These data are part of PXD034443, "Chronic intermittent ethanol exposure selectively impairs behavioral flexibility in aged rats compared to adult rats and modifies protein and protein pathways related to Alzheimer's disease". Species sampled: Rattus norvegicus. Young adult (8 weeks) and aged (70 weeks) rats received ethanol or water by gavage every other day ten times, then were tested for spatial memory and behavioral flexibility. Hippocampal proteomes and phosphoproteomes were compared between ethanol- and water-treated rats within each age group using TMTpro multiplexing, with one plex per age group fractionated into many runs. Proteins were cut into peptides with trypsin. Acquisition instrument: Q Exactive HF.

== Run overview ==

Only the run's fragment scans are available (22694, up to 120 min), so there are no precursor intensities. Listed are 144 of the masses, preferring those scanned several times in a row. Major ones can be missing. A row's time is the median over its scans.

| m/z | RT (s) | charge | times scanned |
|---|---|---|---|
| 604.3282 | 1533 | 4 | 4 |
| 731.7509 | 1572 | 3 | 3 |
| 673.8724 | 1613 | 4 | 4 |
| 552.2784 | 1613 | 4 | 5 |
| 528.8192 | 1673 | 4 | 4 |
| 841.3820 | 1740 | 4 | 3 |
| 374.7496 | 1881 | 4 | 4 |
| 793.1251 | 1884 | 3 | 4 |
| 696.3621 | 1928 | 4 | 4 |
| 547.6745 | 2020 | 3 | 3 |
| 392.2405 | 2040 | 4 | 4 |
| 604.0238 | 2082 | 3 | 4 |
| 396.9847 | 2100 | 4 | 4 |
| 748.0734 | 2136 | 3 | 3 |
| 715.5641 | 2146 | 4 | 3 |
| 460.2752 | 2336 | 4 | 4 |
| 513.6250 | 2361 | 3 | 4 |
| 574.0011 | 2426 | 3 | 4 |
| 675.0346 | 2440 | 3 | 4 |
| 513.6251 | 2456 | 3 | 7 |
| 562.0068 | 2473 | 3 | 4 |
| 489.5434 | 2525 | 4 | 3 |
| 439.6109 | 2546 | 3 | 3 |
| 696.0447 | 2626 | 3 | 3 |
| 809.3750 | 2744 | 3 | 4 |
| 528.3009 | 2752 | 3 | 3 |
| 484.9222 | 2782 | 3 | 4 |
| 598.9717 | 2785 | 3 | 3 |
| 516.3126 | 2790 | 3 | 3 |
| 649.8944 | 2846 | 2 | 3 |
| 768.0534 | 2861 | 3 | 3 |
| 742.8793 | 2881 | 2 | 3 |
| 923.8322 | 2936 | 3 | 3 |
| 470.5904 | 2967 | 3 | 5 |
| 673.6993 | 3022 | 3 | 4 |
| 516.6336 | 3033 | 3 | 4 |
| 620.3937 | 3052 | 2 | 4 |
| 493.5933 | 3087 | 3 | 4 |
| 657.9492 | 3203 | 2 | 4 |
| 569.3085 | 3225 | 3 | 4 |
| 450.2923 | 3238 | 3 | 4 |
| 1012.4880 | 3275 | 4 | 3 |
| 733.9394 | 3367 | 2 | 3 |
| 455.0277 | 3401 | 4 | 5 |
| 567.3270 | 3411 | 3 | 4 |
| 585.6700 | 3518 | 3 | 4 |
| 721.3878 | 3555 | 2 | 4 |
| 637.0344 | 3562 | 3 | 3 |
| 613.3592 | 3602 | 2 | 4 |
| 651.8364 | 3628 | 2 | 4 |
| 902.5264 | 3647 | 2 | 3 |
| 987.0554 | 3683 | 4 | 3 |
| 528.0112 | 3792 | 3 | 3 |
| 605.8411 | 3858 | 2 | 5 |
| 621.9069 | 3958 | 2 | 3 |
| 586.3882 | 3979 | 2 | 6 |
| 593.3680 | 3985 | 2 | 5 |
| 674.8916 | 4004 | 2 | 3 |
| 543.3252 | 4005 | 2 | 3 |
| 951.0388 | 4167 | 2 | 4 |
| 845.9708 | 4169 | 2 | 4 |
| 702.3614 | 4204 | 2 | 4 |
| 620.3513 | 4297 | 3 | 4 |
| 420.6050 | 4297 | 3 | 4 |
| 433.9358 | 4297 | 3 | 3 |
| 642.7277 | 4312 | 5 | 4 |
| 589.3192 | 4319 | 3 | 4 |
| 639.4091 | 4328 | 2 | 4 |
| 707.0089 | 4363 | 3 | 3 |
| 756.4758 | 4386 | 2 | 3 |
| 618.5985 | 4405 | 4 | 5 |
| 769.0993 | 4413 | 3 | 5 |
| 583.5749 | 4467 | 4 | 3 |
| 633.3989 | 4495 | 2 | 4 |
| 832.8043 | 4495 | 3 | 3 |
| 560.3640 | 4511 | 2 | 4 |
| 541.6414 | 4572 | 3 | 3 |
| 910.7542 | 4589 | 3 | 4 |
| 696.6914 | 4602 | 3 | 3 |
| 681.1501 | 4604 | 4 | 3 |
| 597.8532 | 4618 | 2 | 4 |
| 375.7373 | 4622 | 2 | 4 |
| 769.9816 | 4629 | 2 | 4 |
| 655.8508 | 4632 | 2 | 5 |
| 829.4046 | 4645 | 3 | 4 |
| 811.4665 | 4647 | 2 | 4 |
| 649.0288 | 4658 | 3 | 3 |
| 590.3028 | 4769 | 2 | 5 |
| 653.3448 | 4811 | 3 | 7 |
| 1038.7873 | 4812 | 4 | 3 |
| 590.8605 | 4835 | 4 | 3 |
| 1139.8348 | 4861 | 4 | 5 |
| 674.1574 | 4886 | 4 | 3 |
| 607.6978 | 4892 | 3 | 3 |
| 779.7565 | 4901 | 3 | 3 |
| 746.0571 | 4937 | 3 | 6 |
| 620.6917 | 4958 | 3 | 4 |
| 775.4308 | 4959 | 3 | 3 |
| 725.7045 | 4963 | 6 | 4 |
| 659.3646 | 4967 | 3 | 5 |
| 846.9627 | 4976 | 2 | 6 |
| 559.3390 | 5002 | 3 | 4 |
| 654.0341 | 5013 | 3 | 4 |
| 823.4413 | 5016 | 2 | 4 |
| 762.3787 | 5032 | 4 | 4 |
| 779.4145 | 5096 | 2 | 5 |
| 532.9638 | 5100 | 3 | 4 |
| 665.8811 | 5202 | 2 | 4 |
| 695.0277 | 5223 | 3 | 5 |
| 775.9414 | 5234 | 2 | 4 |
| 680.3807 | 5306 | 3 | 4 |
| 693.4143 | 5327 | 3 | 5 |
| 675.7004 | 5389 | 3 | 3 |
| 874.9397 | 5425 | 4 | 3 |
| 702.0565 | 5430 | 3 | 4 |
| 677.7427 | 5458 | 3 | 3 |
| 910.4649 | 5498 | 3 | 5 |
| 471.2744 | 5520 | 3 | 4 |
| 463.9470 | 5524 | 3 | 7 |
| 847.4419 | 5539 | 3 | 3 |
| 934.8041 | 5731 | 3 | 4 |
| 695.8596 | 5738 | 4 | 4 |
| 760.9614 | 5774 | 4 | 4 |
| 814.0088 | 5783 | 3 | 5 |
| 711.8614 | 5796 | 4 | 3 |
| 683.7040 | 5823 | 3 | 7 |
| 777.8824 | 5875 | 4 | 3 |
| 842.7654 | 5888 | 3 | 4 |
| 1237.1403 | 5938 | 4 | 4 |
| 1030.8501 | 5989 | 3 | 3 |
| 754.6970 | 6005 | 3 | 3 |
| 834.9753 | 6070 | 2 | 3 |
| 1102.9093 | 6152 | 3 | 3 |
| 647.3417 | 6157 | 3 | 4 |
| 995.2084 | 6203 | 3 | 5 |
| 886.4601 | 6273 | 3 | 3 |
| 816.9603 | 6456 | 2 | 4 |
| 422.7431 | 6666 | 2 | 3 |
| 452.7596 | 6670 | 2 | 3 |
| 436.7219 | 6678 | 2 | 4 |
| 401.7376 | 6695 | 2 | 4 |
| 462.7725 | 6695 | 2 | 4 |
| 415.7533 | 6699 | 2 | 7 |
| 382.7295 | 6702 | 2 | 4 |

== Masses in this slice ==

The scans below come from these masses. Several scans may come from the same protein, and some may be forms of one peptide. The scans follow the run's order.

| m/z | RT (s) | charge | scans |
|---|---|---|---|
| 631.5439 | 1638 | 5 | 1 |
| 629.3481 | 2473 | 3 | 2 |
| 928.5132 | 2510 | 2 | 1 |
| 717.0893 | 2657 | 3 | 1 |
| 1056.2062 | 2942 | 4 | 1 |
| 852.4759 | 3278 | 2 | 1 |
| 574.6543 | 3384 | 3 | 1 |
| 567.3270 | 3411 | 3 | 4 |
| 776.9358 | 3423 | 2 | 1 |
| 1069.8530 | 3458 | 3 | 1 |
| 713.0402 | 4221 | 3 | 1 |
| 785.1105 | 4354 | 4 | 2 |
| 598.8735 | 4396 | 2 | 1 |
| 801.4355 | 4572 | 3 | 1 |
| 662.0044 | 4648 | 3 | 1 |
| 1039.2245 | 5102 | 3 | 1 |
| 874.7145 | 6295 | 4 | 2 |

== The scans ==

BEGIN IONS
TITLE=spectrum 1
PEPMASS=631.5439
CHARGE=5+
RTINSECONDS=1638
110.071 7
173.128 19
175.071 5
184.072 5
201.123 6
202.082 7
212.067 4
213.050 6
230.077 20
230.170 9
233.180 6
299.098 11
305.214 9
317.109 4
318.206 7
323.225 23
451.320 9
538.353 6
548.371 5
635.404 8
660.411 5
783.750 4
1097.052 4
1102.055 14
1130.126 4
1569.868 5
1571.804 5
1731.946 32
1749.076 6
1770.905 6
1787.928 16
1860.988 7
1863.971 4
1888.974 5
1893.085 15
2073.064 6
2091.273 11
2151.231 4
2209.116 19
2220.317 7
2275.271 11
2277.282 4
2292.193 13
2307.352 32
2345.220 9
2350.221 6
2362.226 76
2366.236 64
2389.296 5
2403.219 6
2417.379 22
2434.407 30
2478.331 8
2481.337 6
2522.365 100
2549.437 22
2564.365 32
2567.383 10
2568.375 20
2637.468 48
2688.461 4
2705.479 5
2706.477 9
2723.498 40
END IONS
What each peak is: none
Candidates: none found

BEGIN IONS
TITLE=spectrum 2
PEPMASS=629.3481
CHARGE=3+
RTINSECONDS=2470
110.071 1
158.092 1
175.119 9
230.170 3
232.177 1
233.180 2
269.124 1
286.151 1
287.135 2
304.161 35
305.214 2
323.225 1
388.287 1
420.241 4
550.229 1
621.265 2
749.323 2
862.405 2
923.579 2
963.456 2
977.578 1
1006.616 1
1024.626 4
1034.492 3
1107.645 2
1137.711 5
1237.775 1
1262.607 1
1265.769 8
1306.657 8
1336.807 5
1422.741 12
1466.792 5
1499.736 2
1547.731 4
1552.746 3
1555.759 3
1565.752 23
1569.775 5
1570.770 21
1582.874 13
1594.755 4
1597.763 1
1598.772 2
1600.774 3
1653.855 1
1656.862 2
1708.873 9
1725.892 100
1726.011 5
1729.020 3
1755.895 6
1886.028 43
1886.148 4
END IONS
What each peak is:
ion	m/z
p	1886.028
y2	304.161
b9	1582.874
y1	175.119
b6	1265.769
b7	1336.807
b5	1137.711
y10	1466.792
b1	420.241
b4	1024.626
y9	1034.492
y8	963.456
cleaved tag	305.214
y5	621.265
b3	923.579
y6	749.323
y7	862.405
y2-NH3	287.135
a6	1237.775
b4-H2O	1006.616
y1-NH3	158.092
y4	550.229
y2-H2O	286.151
Candidates:
#1 [+304.2071]-DK[+304.2071]ATLQAMDER | 99%

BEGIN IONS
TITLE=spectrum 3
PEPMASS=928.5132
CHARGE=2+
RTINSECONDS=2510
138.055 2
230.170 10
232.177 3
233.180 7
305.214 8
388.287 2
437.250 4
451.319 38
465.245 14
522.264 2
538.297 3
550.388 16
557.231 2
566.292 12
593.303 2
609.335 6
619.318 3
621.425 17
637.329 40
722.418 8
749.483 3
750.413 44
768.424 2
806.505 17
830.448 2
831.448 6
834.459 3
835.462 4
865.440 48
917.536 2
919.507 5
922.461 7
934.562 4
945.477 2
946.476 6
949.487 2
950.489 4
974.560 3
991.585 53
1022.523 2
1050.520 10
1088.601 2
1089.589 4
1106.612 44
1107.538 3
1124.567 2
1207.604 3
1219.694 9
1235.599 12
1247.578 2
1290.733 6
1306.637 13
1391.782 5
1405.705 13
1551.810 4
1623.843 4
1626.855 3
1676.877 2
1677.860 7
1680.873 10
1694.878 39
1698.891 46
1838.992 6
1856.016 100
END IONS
What each peak is:
ion	m/z
p	1856.016
y7	991.585
b5	865.440
y8	1106.612
b4	750.413
b3	637.329
y1	451.319
y5	806.505
y3	621.425
y2	550.388
b1	465.245
b11	1405.705
b10	1306.637
b2	566.292
b9	1235.599
b7	1050.520
y9	1219.694
cleaved tag	305.214
a4	722.418
b6	922.461
a3	609.335
y10	1290.733
y11	1391.782
p-H2O^2	919.507
y6	934.562
y8-NH3	1089.589
a1	437.250
b8	1107.538
y4	749.483
a9	1207.604
b3-H2O	619.318
a2	538.297
y7-NH3	974.560
a7	1022.523
y6-NH3	917.536
Candidates:
#1 [+304.2071]-C[+57.0215]TAIN[+0.9840]GQGQAVK[+304.2071] | 99%

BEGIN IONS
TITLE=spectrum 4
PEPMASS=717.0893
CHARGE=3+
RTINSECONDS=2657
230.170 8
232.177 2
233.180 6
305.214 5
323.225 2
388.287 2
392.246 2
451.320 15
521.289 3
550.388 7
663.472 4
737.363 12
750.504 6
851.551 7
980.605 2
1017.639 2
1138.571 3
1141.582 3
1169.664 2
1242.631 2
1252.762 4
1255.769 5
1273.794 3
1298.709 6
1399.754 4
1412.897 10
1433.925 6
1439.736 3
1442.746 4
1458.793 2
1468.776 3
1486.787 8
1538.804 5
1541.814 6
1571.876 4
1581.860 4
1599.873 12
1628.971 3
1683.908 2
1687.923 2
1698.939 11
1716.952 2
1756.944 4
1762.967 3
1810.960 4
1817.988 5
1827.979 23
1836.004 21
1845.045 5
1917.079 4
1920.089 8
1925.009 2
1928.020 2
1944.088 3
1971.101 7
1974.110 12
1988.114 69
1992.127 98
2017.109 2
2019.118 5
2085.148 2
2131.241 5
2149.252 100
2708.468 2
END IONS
What each peak is:
ion	m/z
p	2149.252
y1	451.320
b4	737.363
b9	1599.873
b10	1698.939
y7	1412.897
b8	1486.787
y2	550.388
y5	851.551
b6	1298.709
y4	750.504
cleaved tag	305.214
b7	1399.754
y3	663.472
a9	1571.876
b9-H2O	1581.860
b2	521.289
b8-H2O	1468.776
y9	1628.971
b5	1169.664
b1	392.246
a8	1458.793
Candidates:
#1 [+304.2071]-SETDK[+304.2071]ETSLVK[+304.2071] | 99%

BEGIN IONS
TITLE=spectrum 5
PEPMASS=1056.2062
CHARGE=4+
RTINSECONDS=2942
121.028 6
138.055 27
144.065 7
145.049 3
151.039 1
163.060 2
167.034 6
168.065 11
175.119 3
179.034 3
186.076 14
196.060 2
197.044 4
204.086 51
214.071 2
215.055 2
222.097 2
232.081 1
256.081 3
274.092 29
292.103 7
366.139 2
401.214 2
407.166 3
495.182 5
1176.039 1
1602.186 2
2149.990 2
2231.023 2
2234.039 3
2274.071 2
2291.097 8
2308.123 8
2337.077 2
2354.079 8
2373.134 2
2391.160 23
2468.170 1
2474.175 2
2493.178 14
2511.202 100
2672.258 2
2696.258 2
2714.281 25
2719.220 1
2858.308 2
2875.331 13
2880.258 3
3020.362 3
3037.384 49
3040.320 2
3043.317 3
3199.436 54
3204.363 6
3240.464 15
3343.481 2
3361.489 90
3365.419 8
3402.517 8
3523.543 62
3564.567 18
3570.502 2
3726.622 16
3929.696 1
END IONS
What each peak is: none
Candidates: unassigned

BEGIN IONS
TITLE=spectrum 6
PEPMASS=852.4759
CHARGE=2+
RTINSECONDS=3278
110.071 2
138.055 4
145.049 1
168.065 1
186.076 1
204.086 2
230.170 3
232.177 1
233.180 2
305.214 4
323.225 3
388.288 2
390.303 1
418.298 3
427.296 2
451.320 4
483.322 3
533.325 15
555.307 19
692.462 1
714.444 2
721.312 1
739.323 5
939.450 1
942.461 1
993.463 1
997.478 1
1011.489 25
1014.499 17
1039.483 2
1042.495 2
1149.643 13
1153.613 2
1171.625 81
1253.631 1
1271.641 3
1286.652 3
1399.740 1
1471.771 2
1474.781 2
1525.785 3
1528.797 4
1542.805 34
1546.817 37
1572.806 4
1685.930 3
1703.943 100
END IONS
What each peak is:
ion	m/z
p	1703.943
y8	1171.625
b2	533.325
cleaved tag	305.214
y1	451.320
b1	418.298
y9	1286.652
y8-H2O	1153.613
y3	692.462
b9	1253.631
a1	390.303
Candidates:
#1 [+304.2071]-LDPGSSELQK[+304.2071] and a sodium ion in place of a proton (+21.982 Da), position not fixed by the fragments | 40%

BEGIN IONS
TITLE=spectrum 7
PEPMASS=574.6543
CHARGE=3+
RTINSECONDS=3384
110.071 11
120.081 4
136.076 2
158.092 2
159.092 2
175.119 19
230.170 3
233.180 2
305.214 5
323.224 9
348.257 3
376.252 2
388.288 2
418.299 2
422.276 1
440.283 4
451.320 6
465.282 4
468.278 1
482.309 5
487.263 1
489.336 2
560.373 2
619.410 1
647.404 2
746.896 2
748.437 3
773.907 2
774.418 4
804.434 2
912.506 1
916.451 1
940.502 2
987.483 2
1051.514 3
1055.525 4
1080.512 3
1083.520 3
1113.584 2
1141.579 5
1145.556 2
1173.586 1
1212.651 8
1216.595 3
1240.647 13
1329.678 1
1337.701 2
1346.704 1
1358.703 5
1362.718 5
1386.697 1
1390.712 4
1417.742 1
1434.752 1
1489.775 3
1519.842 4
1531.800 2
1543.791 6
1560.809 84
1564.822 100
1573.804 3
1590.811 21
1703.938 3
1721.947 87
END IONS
What each peak is:
ion	m/z
p	1721.947
y1	175.119
b11	1240.647
a11	1212.651
b10	1141.579
cleaved tag	305.214
y4	482.309
y4-NH3	465.282
y13-NH3	1216.595
a1	348.257
b12	1337.701
b7	940.502
b1	376.252
y12-NH3	1145.556
a10	1113.584
b4	647.404
b2	489.336
y10-NH3	987.483
y1-NH3	158.092
b3	560.373
y9-NH3	916.451
b13	1434.752
y14-NH3	1329.678
a7	912.506
y14	1346.704
a4	619.410
Candidates:
#1 [+304.2071]-AIASAAEGGSVPPIR with a sodium ion in place of a proton (+21.982 Da); the site is not settled | 40%

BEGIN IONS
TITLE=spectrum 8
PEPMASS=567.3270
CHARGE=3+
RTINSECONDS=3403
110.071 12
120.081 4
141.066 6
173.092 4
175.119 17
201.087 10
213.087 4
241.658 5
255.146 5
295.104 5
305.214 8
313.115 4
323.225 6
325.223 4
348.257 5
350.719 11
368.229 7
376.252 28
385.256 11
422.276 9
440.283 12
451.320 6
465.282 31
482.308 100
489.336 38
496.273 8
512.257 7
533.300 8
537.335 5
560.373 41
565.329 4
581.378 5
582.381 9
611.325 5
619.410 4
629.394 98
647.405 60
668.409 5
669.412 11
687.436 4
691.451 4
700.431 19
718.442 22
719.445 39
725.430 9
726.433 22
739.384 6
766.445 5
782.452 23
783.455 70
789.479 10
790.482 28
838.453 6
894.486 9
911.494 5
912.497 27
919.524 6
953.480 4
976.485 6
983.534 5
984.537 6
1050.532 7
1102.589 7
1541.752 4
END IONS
What each peak is:
ion	m/z
y4	482.308
b4-H2O	629.394
b4	647.405
b3	560.373
b2	489.336
y4-NH3	465.282
b1	376.252
y8	782.452
b5	718.442
b5-H2O	700.431
y1	175.119
y3	385.256
internal AE	201.087
b6	789.479
y7	725.430
cleaved tag	305.214
y3-NH3	368.229
y9	911.494
a1	348.257
y4^2	241.658
y6	668.409
y5	581.378
internal AE-CO	173.092
a4	619.410
Candidates:
#1 [+304.2071]-AIASAAEGGSVPPIR | 99%

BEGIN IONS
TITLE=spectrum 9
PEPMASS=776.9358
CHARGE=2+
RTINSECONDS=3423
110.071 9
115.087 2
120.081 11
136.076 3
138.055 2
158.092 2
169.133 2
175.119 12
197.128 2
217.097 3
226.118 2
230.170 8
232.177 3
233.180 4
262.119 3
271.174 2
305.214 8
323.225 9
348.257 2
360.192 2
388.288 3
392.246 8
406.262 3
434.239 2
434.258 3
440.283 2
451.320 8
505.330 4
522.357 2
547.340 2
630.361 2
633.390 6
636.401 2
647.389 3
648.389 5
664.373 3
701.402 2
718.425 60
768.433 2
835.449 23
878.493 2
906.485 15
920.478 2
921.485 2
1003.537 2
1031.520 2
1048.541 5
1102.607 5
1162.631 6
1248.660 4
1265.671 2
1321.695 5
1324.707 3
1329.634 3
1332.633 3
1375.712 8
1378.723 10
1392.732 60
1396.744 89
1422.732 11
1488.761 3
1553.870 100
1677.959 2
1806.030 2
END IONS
What each peak is:
ion	m/z
y6	718.425
b5	835.449
b6	906.485
y1	175.119
cleaved tag	305.214
b1	392.246
b3	633.390
y9	1048.541
b8	1102.607
b2	505.330
immonium Y	136.076
y5	647.389
y3-NH3	434.239
y5-NH3	630.361
internal PVY	360.192
b7	1003.537
y9-NH3	1031.520
y6-NH3	701.402
y2-NH3	271.174
y8	920.478
y1-NH3	158.092
b9	1265.671
a6	878.493
Candidates:
#1 [+304.2071]-SIQSDAPVYLR | 99%

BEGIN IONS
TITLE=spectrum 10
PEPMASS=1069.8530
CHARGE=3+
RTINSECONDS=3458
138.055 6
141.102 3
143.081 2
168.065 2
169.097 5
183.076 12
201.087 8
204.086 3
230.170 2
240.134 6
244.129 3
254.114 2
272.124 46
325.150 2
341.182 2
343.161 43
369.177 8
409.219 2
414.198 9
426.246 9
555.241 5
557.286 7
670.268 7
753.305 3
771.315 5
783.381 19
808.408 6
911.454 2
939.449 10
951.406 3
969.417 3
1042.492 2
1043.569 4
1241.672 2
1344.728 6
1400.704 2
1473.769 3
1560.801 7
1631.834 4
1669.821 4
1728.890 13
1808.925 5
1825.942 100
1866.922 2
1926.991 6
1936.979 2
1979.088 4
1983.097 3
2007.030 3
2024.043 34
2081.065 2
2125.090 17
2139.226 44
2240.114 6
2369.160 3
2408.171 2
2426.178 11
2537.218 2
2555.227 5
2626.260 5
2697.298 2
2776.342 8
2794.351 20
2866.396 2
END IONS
What each peak is:
ion	m/z
y14	1825.942
b3	272.124
b4	343.161
y16	2024.043
y24	2794.351
y7	783.381
y17	2125.090
y13	1728.890
b2-H2O	183.076
y20	2426.178
b5	414.198
y4	426.246
internal PAAE	369.177
y24-H2O	2776.342
b2	201.087
y11	1560.801
y5	557.286
y15	1926.991
internal AAP	240.134
y18	2240.114
y9	1344.728
y21	2555.227
internal AP	169.097
y14-NH3	1808.925
internal PAAEGE	555.241
y22	2626.260
y12	1631.834
internal AP-CO	141.102
y10	1473.769
a3	244.129
y19	2369.160
y16-NH3	2007.030
internal AA	143.081
y21-H2O	2537.218
y23	2697.298
b3-H2O	254.114
y4-NH3	409.219
b4-H2O	325.150
Candidates:
#1 [+42.0106]-SAAAAPAAEGEDTPTPPASEK[+304.2071]EPEMPGPR | 99%

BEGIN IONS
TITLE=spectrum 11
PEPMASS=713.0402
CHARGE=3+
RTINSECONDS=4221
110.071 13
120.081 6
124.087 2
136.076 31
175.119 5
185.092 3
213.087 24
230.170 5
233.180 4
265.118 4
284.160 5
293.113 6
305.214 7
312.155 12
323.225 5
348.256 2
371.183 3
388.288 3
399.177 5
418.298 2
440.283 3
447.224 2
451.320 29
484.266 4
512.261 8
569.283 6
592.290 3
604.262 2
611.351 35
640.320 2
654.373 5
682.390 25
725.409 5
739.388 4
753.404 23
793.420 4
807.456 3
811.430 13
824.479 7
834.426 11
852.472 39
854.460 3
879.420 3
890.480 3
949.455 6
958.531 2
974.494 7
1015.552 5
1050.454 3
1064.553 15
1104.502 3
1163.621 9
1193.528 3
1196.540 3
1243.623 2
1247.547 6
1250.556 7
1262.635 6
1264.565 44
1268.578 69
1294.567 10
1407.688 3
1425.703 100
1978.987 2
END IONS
What each peak is:
ion	m/z
b9	852.472
y2	611.351
immonium Y	136.076
y1	451.320
y3	682.390
b8	753.404
b11	1064.553
immonium H	110.071
y4	811.430
internal VPD	312.155
b12	1163.621
b5	512.261
a9	824.479
cleaved tag	305.214
y5	974.494
b6	569.283
immonium F	120.081
b4	399.177
a8	725.409
a5	484.266
y4-H2O	793.420
a4	371.183
internal PDVYE	604.262
Candidates:
#1 GFGHIGIAVPDVYEAC[+57.0215]K[+304.2071] | 99%

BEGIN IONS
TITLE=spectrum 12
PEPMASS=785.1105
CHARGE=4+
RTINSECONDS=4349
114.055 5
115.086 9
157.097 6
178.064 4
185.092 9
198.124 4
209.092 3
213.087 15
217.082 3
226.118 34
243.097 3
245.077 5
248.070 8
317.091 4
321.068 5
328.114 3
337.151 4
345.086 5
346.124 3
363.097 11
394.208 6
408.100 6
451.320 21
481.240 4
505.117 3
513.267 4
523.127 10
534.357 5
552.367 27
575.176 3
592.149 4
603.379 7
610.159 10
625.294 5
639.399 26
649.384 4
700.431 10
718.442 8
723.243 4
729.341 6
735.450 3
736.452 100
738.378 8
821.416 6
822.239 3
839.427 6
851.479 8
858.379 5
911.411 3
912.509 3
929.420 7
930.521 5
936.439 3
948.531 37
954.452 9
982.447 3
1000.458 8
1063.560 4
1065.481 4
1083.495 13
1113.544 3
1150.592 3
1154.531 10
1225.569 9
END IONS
What each peak is:
ion	m/z
y4	736.452
y6	948.531
internal PQ	226.118
y2	552.367
y3	639.399
y1	451.320
internal DP	213.087
internal C[+57.0215]SD	363.097
internal C[+57.0215]C[+57.0215]SD	523.127
internal PS	185.092
internal SC[+57.0215]	248.070
y4-H2O	718.442
y5	851.479
internal SC[+57.0215]C[+57.0215]	408.100
internal PQPA	394.208
internal PS-CO	157.097
y2-H2O	534.357
b1	114.055
internal DE	245.077
internal C[+57.0215]C[+57.0215]	321.068
internal C[+57.0215]SD-H2O	345.086
y6-H2O	930.521
y7	1063.560
internal PQ-CO	198.124
internal PASSGL	513.267
internal PQPAS	481.240
internal TDE	346.124
internal TD	217.082
y8	1150.592
b2	243.097
internal DPD	328.114
Candidates:
#1 [+42.0106]-AEPQPASSGLTDEAALSC[+57.0215]C[+57.0215]SDPDPSTK[+304.2071] | 90%

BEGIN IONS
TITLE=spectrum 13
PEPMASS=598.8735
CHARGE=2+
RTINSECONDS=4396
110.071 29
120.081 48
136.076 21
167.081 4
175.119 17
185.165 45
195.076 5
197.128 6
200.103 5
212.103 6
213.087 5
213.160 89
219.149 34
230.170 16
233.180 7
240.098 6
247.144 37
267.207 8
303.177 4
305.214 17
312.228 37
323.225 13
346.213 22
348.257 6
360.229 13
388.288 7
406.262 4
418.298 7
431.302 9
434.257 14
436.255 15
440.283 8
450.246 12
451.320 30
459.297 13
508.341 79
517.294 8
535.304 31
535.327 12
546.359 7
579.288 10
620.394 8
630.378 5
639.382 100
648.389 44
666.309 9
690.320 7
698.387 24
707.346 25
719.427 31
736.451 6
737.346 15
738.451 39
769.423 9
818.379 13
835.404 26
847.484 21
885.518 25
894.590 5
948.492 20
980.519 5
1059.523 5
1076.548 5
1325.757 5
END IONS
What each peak is:
ion	m/z
y3	639.382
b2	213.160
y2	508.341
immonium F	120.081
a2	185.165
y4	738.451
internal VF	247.144
b3	312.228
internal VF-CO	219.149
y1	451.320
y5	885.518
internal VFV	346.213
cleaved tag	305.214
internal LVF	360.229
b4	459.297
a4	431.302
Candidates:
#1 VLVFVMGK[+304.2071] | 99%

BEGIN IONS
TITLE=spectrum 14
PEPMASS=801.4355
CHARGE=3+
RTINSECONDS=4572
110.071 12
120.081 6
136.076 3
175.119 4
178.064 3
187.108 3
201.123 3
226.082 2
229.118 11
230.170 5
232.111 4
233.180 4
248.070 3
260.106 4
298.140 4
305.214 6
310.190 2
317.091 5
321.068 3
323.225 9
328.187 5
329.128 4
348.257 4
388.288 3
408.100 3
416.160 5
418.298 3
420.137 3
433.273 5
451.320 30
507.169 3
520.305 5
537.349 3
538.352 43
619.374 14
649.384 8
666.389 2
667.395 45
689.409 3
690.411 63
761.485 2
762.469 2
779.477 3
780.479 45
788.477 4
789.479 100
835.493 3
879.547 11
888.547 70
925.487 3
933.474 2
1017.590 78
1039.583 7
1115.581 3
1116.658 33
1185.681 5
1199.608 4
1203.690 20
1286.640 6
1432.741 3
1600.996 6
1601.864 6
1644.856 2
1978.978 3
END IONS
What each peak is:
ion	m/z
b5	789.479
b7	1017.590
b6	888.547
b4	690.411
y4	780.479
y3	667.395
y2	538.352
b8	1116.658
y1	451.320
b9	1203.690
b3	619.374
y5	879.547
internal VE	229.118
y3-H2O	649.384
y6	1039.583
cleaved tag	305.214
y8	1286.640
b9-H2O	1185.681
internal VVE	328.187
b2	520.305
b1	433.273
internal C[+57.0215]V-CO	232.111
y7	1199.608
internal C[+57.0215]V	260.106
internal SC[+57.0215]	248.070
internal C[+57.0215]C[+57.0215]	321.068
internal SC[+57.0215]C[+57.0215]	408.100
internal C[+57.0215]C[+57.0215]V	420.137
internal VSC[+57.0215]C[+57.0215]	507.169
internal VE-CO	201.123
internal SV	187.108
y4-H2O	762.469
a5	761.485
Candidates:
#1 [+304.2071]-QSVAVVEVSC[+57.0215]C[+57.0215]VIESK[+304.2071] | 99%

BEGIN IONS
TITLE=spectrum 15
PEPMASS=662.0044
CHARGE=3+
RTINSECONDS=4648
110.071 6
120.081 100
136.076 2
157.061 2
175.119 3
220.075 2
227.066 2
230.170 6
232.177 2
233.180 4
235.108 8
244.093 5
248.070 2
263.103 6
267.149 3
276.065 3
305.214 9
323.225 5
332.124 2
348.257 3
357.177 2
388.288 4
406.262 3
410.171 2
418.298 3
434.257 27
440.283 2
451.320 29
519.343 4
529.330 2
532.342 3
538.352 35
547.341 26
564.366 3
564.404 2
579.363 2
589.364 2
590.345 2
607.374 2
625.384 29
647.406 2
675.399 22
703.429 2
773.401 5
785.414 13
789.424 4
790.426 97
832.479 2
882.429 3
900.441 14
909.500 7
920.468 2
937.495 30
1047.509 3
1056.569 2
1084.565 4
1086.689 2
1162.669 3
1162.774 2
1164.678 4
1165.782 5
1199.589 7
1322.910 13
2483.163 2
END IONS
What each peak is:
ion	m/z
immonium F	120.081
b4	790.426
y2	538.352
b5	937.495
y1	451.320
y3	625.384
b1	434.257
b2	547.341
b3	675.399
y5	900.441
y4	785.414
cleaved tag	305.214
internal DF-CO	235.108
a5	909.500
b7	1199.589
internal DF	263.103
internal QD	244.093
b4-NH3	773.401
b6	1084.565
a2	519.343
y6	1047.509
a1	406.262
internal DC[+57.0215]	276.065
y5-H2O	882.429
b5-NH3	920.468
internal DFF	410.171
internal C[+57.0215]S	248.070
y3-H2O	607.374
internal IQD	357.177
b2-H2O	529.330
a6	1056.569
a3	647.406
internal C[+57.0215]S-CO	220.075
Candidates:
#1 [+304.2071]-EIQDFFDC[+57.0215]SSK[+304.2071] | 99%

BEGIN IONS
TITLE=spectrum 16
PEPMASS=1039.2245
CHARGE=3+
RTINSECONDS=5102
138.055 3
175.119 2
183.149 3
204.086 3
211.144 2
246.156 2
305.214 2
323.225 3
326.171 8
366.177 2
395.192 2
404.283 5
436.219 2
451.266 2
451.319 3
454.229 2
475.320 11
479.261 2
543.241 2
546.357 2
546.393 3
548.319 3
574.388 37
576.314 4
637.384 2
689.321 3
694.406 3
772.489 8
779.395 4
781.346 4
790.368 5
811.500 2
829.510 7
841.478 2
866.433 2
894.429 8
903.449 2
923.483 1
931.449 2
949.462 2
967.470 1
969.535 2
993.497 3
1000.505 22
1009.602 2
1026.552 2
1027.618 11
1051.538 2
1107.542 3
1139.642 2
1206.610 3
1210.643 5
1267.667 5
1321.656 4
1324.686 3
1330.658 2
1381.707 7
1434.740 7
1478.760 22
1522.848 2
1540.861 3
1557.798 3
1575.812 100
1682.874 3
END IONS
What each peak is:
ion	m/z
y16	1575.812
b3	574.388
y15	1478.760
y9	1000.505
b8	1027.618
b2	475.320
internal PLD	326.171
b5	772.489
b6	829.510
y14	1381.707
y7	790.368
y11	1210.643
b1	404.283
y12	1267.667
y16-H2O	1557.798
internal PL-CO	183.149
y6	689.321
y13	1324.686
a3	546.393
b13	1540.861
y2	246.156
b6-H2O	811.500
y1	175.119
b8-H2O	1009.602
internal PPGGG	366.177
internal PL	211.144
internal PTGPT	454.229
y8	903.449
cleaved tag	305.214
b13-H2O	1522.848
internal PGGGPL	479.261
y19-NH3^2	931.449
Candidates:
#1 [+304.2071]-VAVPTGPTPLDSTPPGGGPLPLTGQEEAR | 99%
Further peaks fit a co-eluting peptide: [+304.2071]-GSDC[+57.0215]GIVNVNIPTSGAEIGGAFGGEK[+304.2071], charge 3, m/z 1038.87; its peaks: y1 451.319, y3 637.384, y4 694.406, b5 781.346, y5 841.478, b6 894.429, y7 969.535, b7 993.497, y8 1026.552, b8 1107.542, y9 1139.642, b9 1206.610

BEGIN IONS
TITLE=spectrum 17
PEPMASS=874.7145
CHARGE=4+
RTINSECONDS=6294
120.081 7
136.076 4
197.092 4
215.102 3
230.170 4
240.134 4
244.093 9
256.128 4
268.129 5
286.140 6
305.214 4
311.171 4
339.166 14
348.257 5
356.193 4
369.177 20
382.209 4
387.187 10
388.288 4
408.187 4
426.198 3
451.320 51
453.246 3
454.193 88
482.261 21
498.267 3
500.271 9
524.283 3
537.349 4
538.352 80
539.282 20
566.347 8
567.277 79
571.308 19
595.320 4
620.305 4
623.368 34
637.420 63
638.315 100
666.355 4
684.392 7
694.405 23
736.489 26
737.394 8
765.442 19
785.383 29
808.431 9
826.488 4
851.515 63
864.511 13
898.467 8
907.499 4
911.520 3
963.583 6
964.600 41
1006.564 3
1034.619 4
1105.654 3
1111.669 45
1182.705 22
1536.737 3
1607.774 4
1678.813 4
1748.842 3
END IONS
What each peak is:
ion	m/z
y1	451.320
y3	623.368
y4	694.405
b5-H2O	482.261
b4-H2O	369.177
y5	765.442
b6	571.308
y6	864.511
b4	387.187
b5	500.271
internal AGD	244.093
y2	566.347
b7	684.392
b3	286.140
y7	963.583
b3-H2O	268.129
y8	1034.619
internal PAAAA	382.209
cleaved tag	305.214
b2-H2O	197.092
internal PAA	240.134
internal PAAA	311.171
b9	911.520
y9	1105.654
b2	215.102
internal PAAAAA	453.246
Candidates:
#1 [+42.0106]-ATATIALQVNGQQGGGSEPAAAAAAAAAAVVAAGDK[+304.2071] | 90%

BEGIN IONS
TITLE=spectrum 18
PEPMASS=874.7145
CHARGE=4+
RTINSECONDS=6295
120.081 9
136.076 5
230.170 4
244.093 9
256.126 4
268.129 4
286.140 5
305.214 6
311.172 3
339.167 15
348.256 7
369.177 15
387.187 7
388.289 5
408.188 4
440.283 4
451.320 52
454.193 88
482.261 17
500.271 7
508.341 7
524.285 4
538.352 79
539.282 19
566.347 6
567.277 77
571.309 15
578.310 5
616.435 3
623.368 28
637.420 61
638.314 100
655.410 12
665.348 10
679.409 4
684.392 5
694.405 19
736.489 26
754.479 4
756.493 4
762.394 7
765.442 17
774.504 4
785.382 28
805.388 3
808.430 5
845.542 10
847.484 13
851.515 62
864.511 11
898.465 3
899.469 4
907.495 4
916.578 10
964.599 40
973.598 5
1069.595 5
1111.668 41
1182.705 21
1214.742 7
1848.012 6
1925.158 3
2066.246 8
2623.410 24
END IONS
Same precursor as scan 17 and at about the same time. Shared peaks include that scan's b6, b7, y1, y2, y3, y4, y5 and y6.
What each peak is:
ion	m/z
y1	451.320
y3	623.368
y4	694.405
y5	765.442
b5-H2O	482.261
b4-H2O	369.177
b6	571.309
y6-NH3	847.484
y6	864.511
internal AGD	244.093
b4	387.187
b5	500.271
y2	566.347
cleaved tag	305.214
b3	286.140
b7	684.392
b3-H2O	268.129
internal PAAA	311.172
Candidates:
#1 [+42.0106]-ATATIALQVNGQQGGGSEPAAAAAAAAAAVVAAGDK[+304.2071] | 90%

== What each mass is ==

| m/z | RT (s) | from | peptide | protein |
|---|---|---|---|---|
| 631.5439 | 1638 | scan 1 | no label | - |
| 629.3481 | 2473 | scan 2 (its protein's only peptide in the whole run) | [+304.2071]-DK[+304.2071]ATLQAMDER | Kyat1 (rests on one peptide) |
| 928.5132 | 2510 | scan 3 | [+304.2071]-C[+57.0215]TAIN[+0.9840]GQGQAVK[+304.2071] | Icam5 |
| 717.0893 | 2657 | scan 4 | [+304.2071]-SETDK[+304.2071]ETSLVK[+304.2071] | Cep170 |
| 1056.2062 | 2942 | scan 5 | no label | - |
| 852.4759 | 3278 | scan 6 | [+304.2071]-LDPGSSELQK[+304.2071] with a sodium ion in place of a proton (+21.982 Da); the site is not settled (only a guess) | Fasn, if the peptide is right |
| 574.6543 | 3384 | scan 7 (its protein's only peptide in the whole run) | [+304.2071]-AIASAAEGGSVPPIR and a sodium ion in place of a proton (+21.982 Da), position not fixed by the fragments (only a guess) | Aifm1, if the peptide is right (rests on one peptide) |
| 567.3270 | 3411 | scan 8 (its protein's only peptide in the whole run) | [+304.2071]-AIASAAEGGSVPPIR | Aifm1 (rests on one peptide) |
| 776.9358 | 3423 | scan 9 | [+304.2071]-SIQSDAPVYLR | Cep170 |
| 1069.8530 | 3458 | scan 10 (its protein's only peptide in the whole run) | [+42.0106]-SAAAAPAAEGEDTPTPPASEK[+304.2071]EPEMPGPR | Dek (rests on one peptide) |
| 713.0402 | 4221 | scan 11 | GFGHIGIAVPDVYEAC[+57.0215]K[+304.2071] | Glo1 |
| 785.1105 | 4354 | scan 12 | [+42.0106]-AEPQPASSGLTDEAALSC[+57.0215]C[+57.0215]SDPDPSTK[+304.2071] | Glo1 |
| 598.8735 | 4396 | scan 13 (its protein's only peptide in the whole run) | VLVFVMGK[+304.2071] | Pfn2 (rests on one peptide) |
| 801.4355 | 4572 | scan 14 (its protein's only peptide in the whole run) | [+304.2071]-QSVAVVEVSC[+57.0215]C[+57.0215]VIESK[+304.2071] | Rpp14 (rests on one peptide) |
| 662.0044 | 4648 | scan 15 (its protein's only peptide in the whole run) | [+304.2071]-EIQDFFDC[+57.0215]SSK[+304.2071] | Chchd1 (rests on one peptide) |
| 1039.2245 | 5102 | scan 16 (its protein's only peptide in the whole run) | [+304.2071]-VAVPTGPTPLDSTPPGGGPLPLTGQEEAR | Usp19 (rests on one peptide) |
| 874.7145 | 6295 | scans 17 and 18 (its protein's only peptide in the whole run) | [+42.0106]-ATATIALQVNGQQGGGSEPAAAAAAAAAAVVAAGDK[+304.2071] | Puf60 (rests on one peptide) |

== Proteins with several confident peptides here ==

- Scans 4 and 9: 2 peptides of Centrosomal protein 170 (Cep170, A0A0G2K315). These scans cover residues 355-365 and 786-796 of its 1650 residues.
- Scans 11 and 12: 2 peptides of Lactoylglutathione lyase (Glo1, Q6P7Q4). These scans cover residues 2-28 and 124-140 of its 184 residues.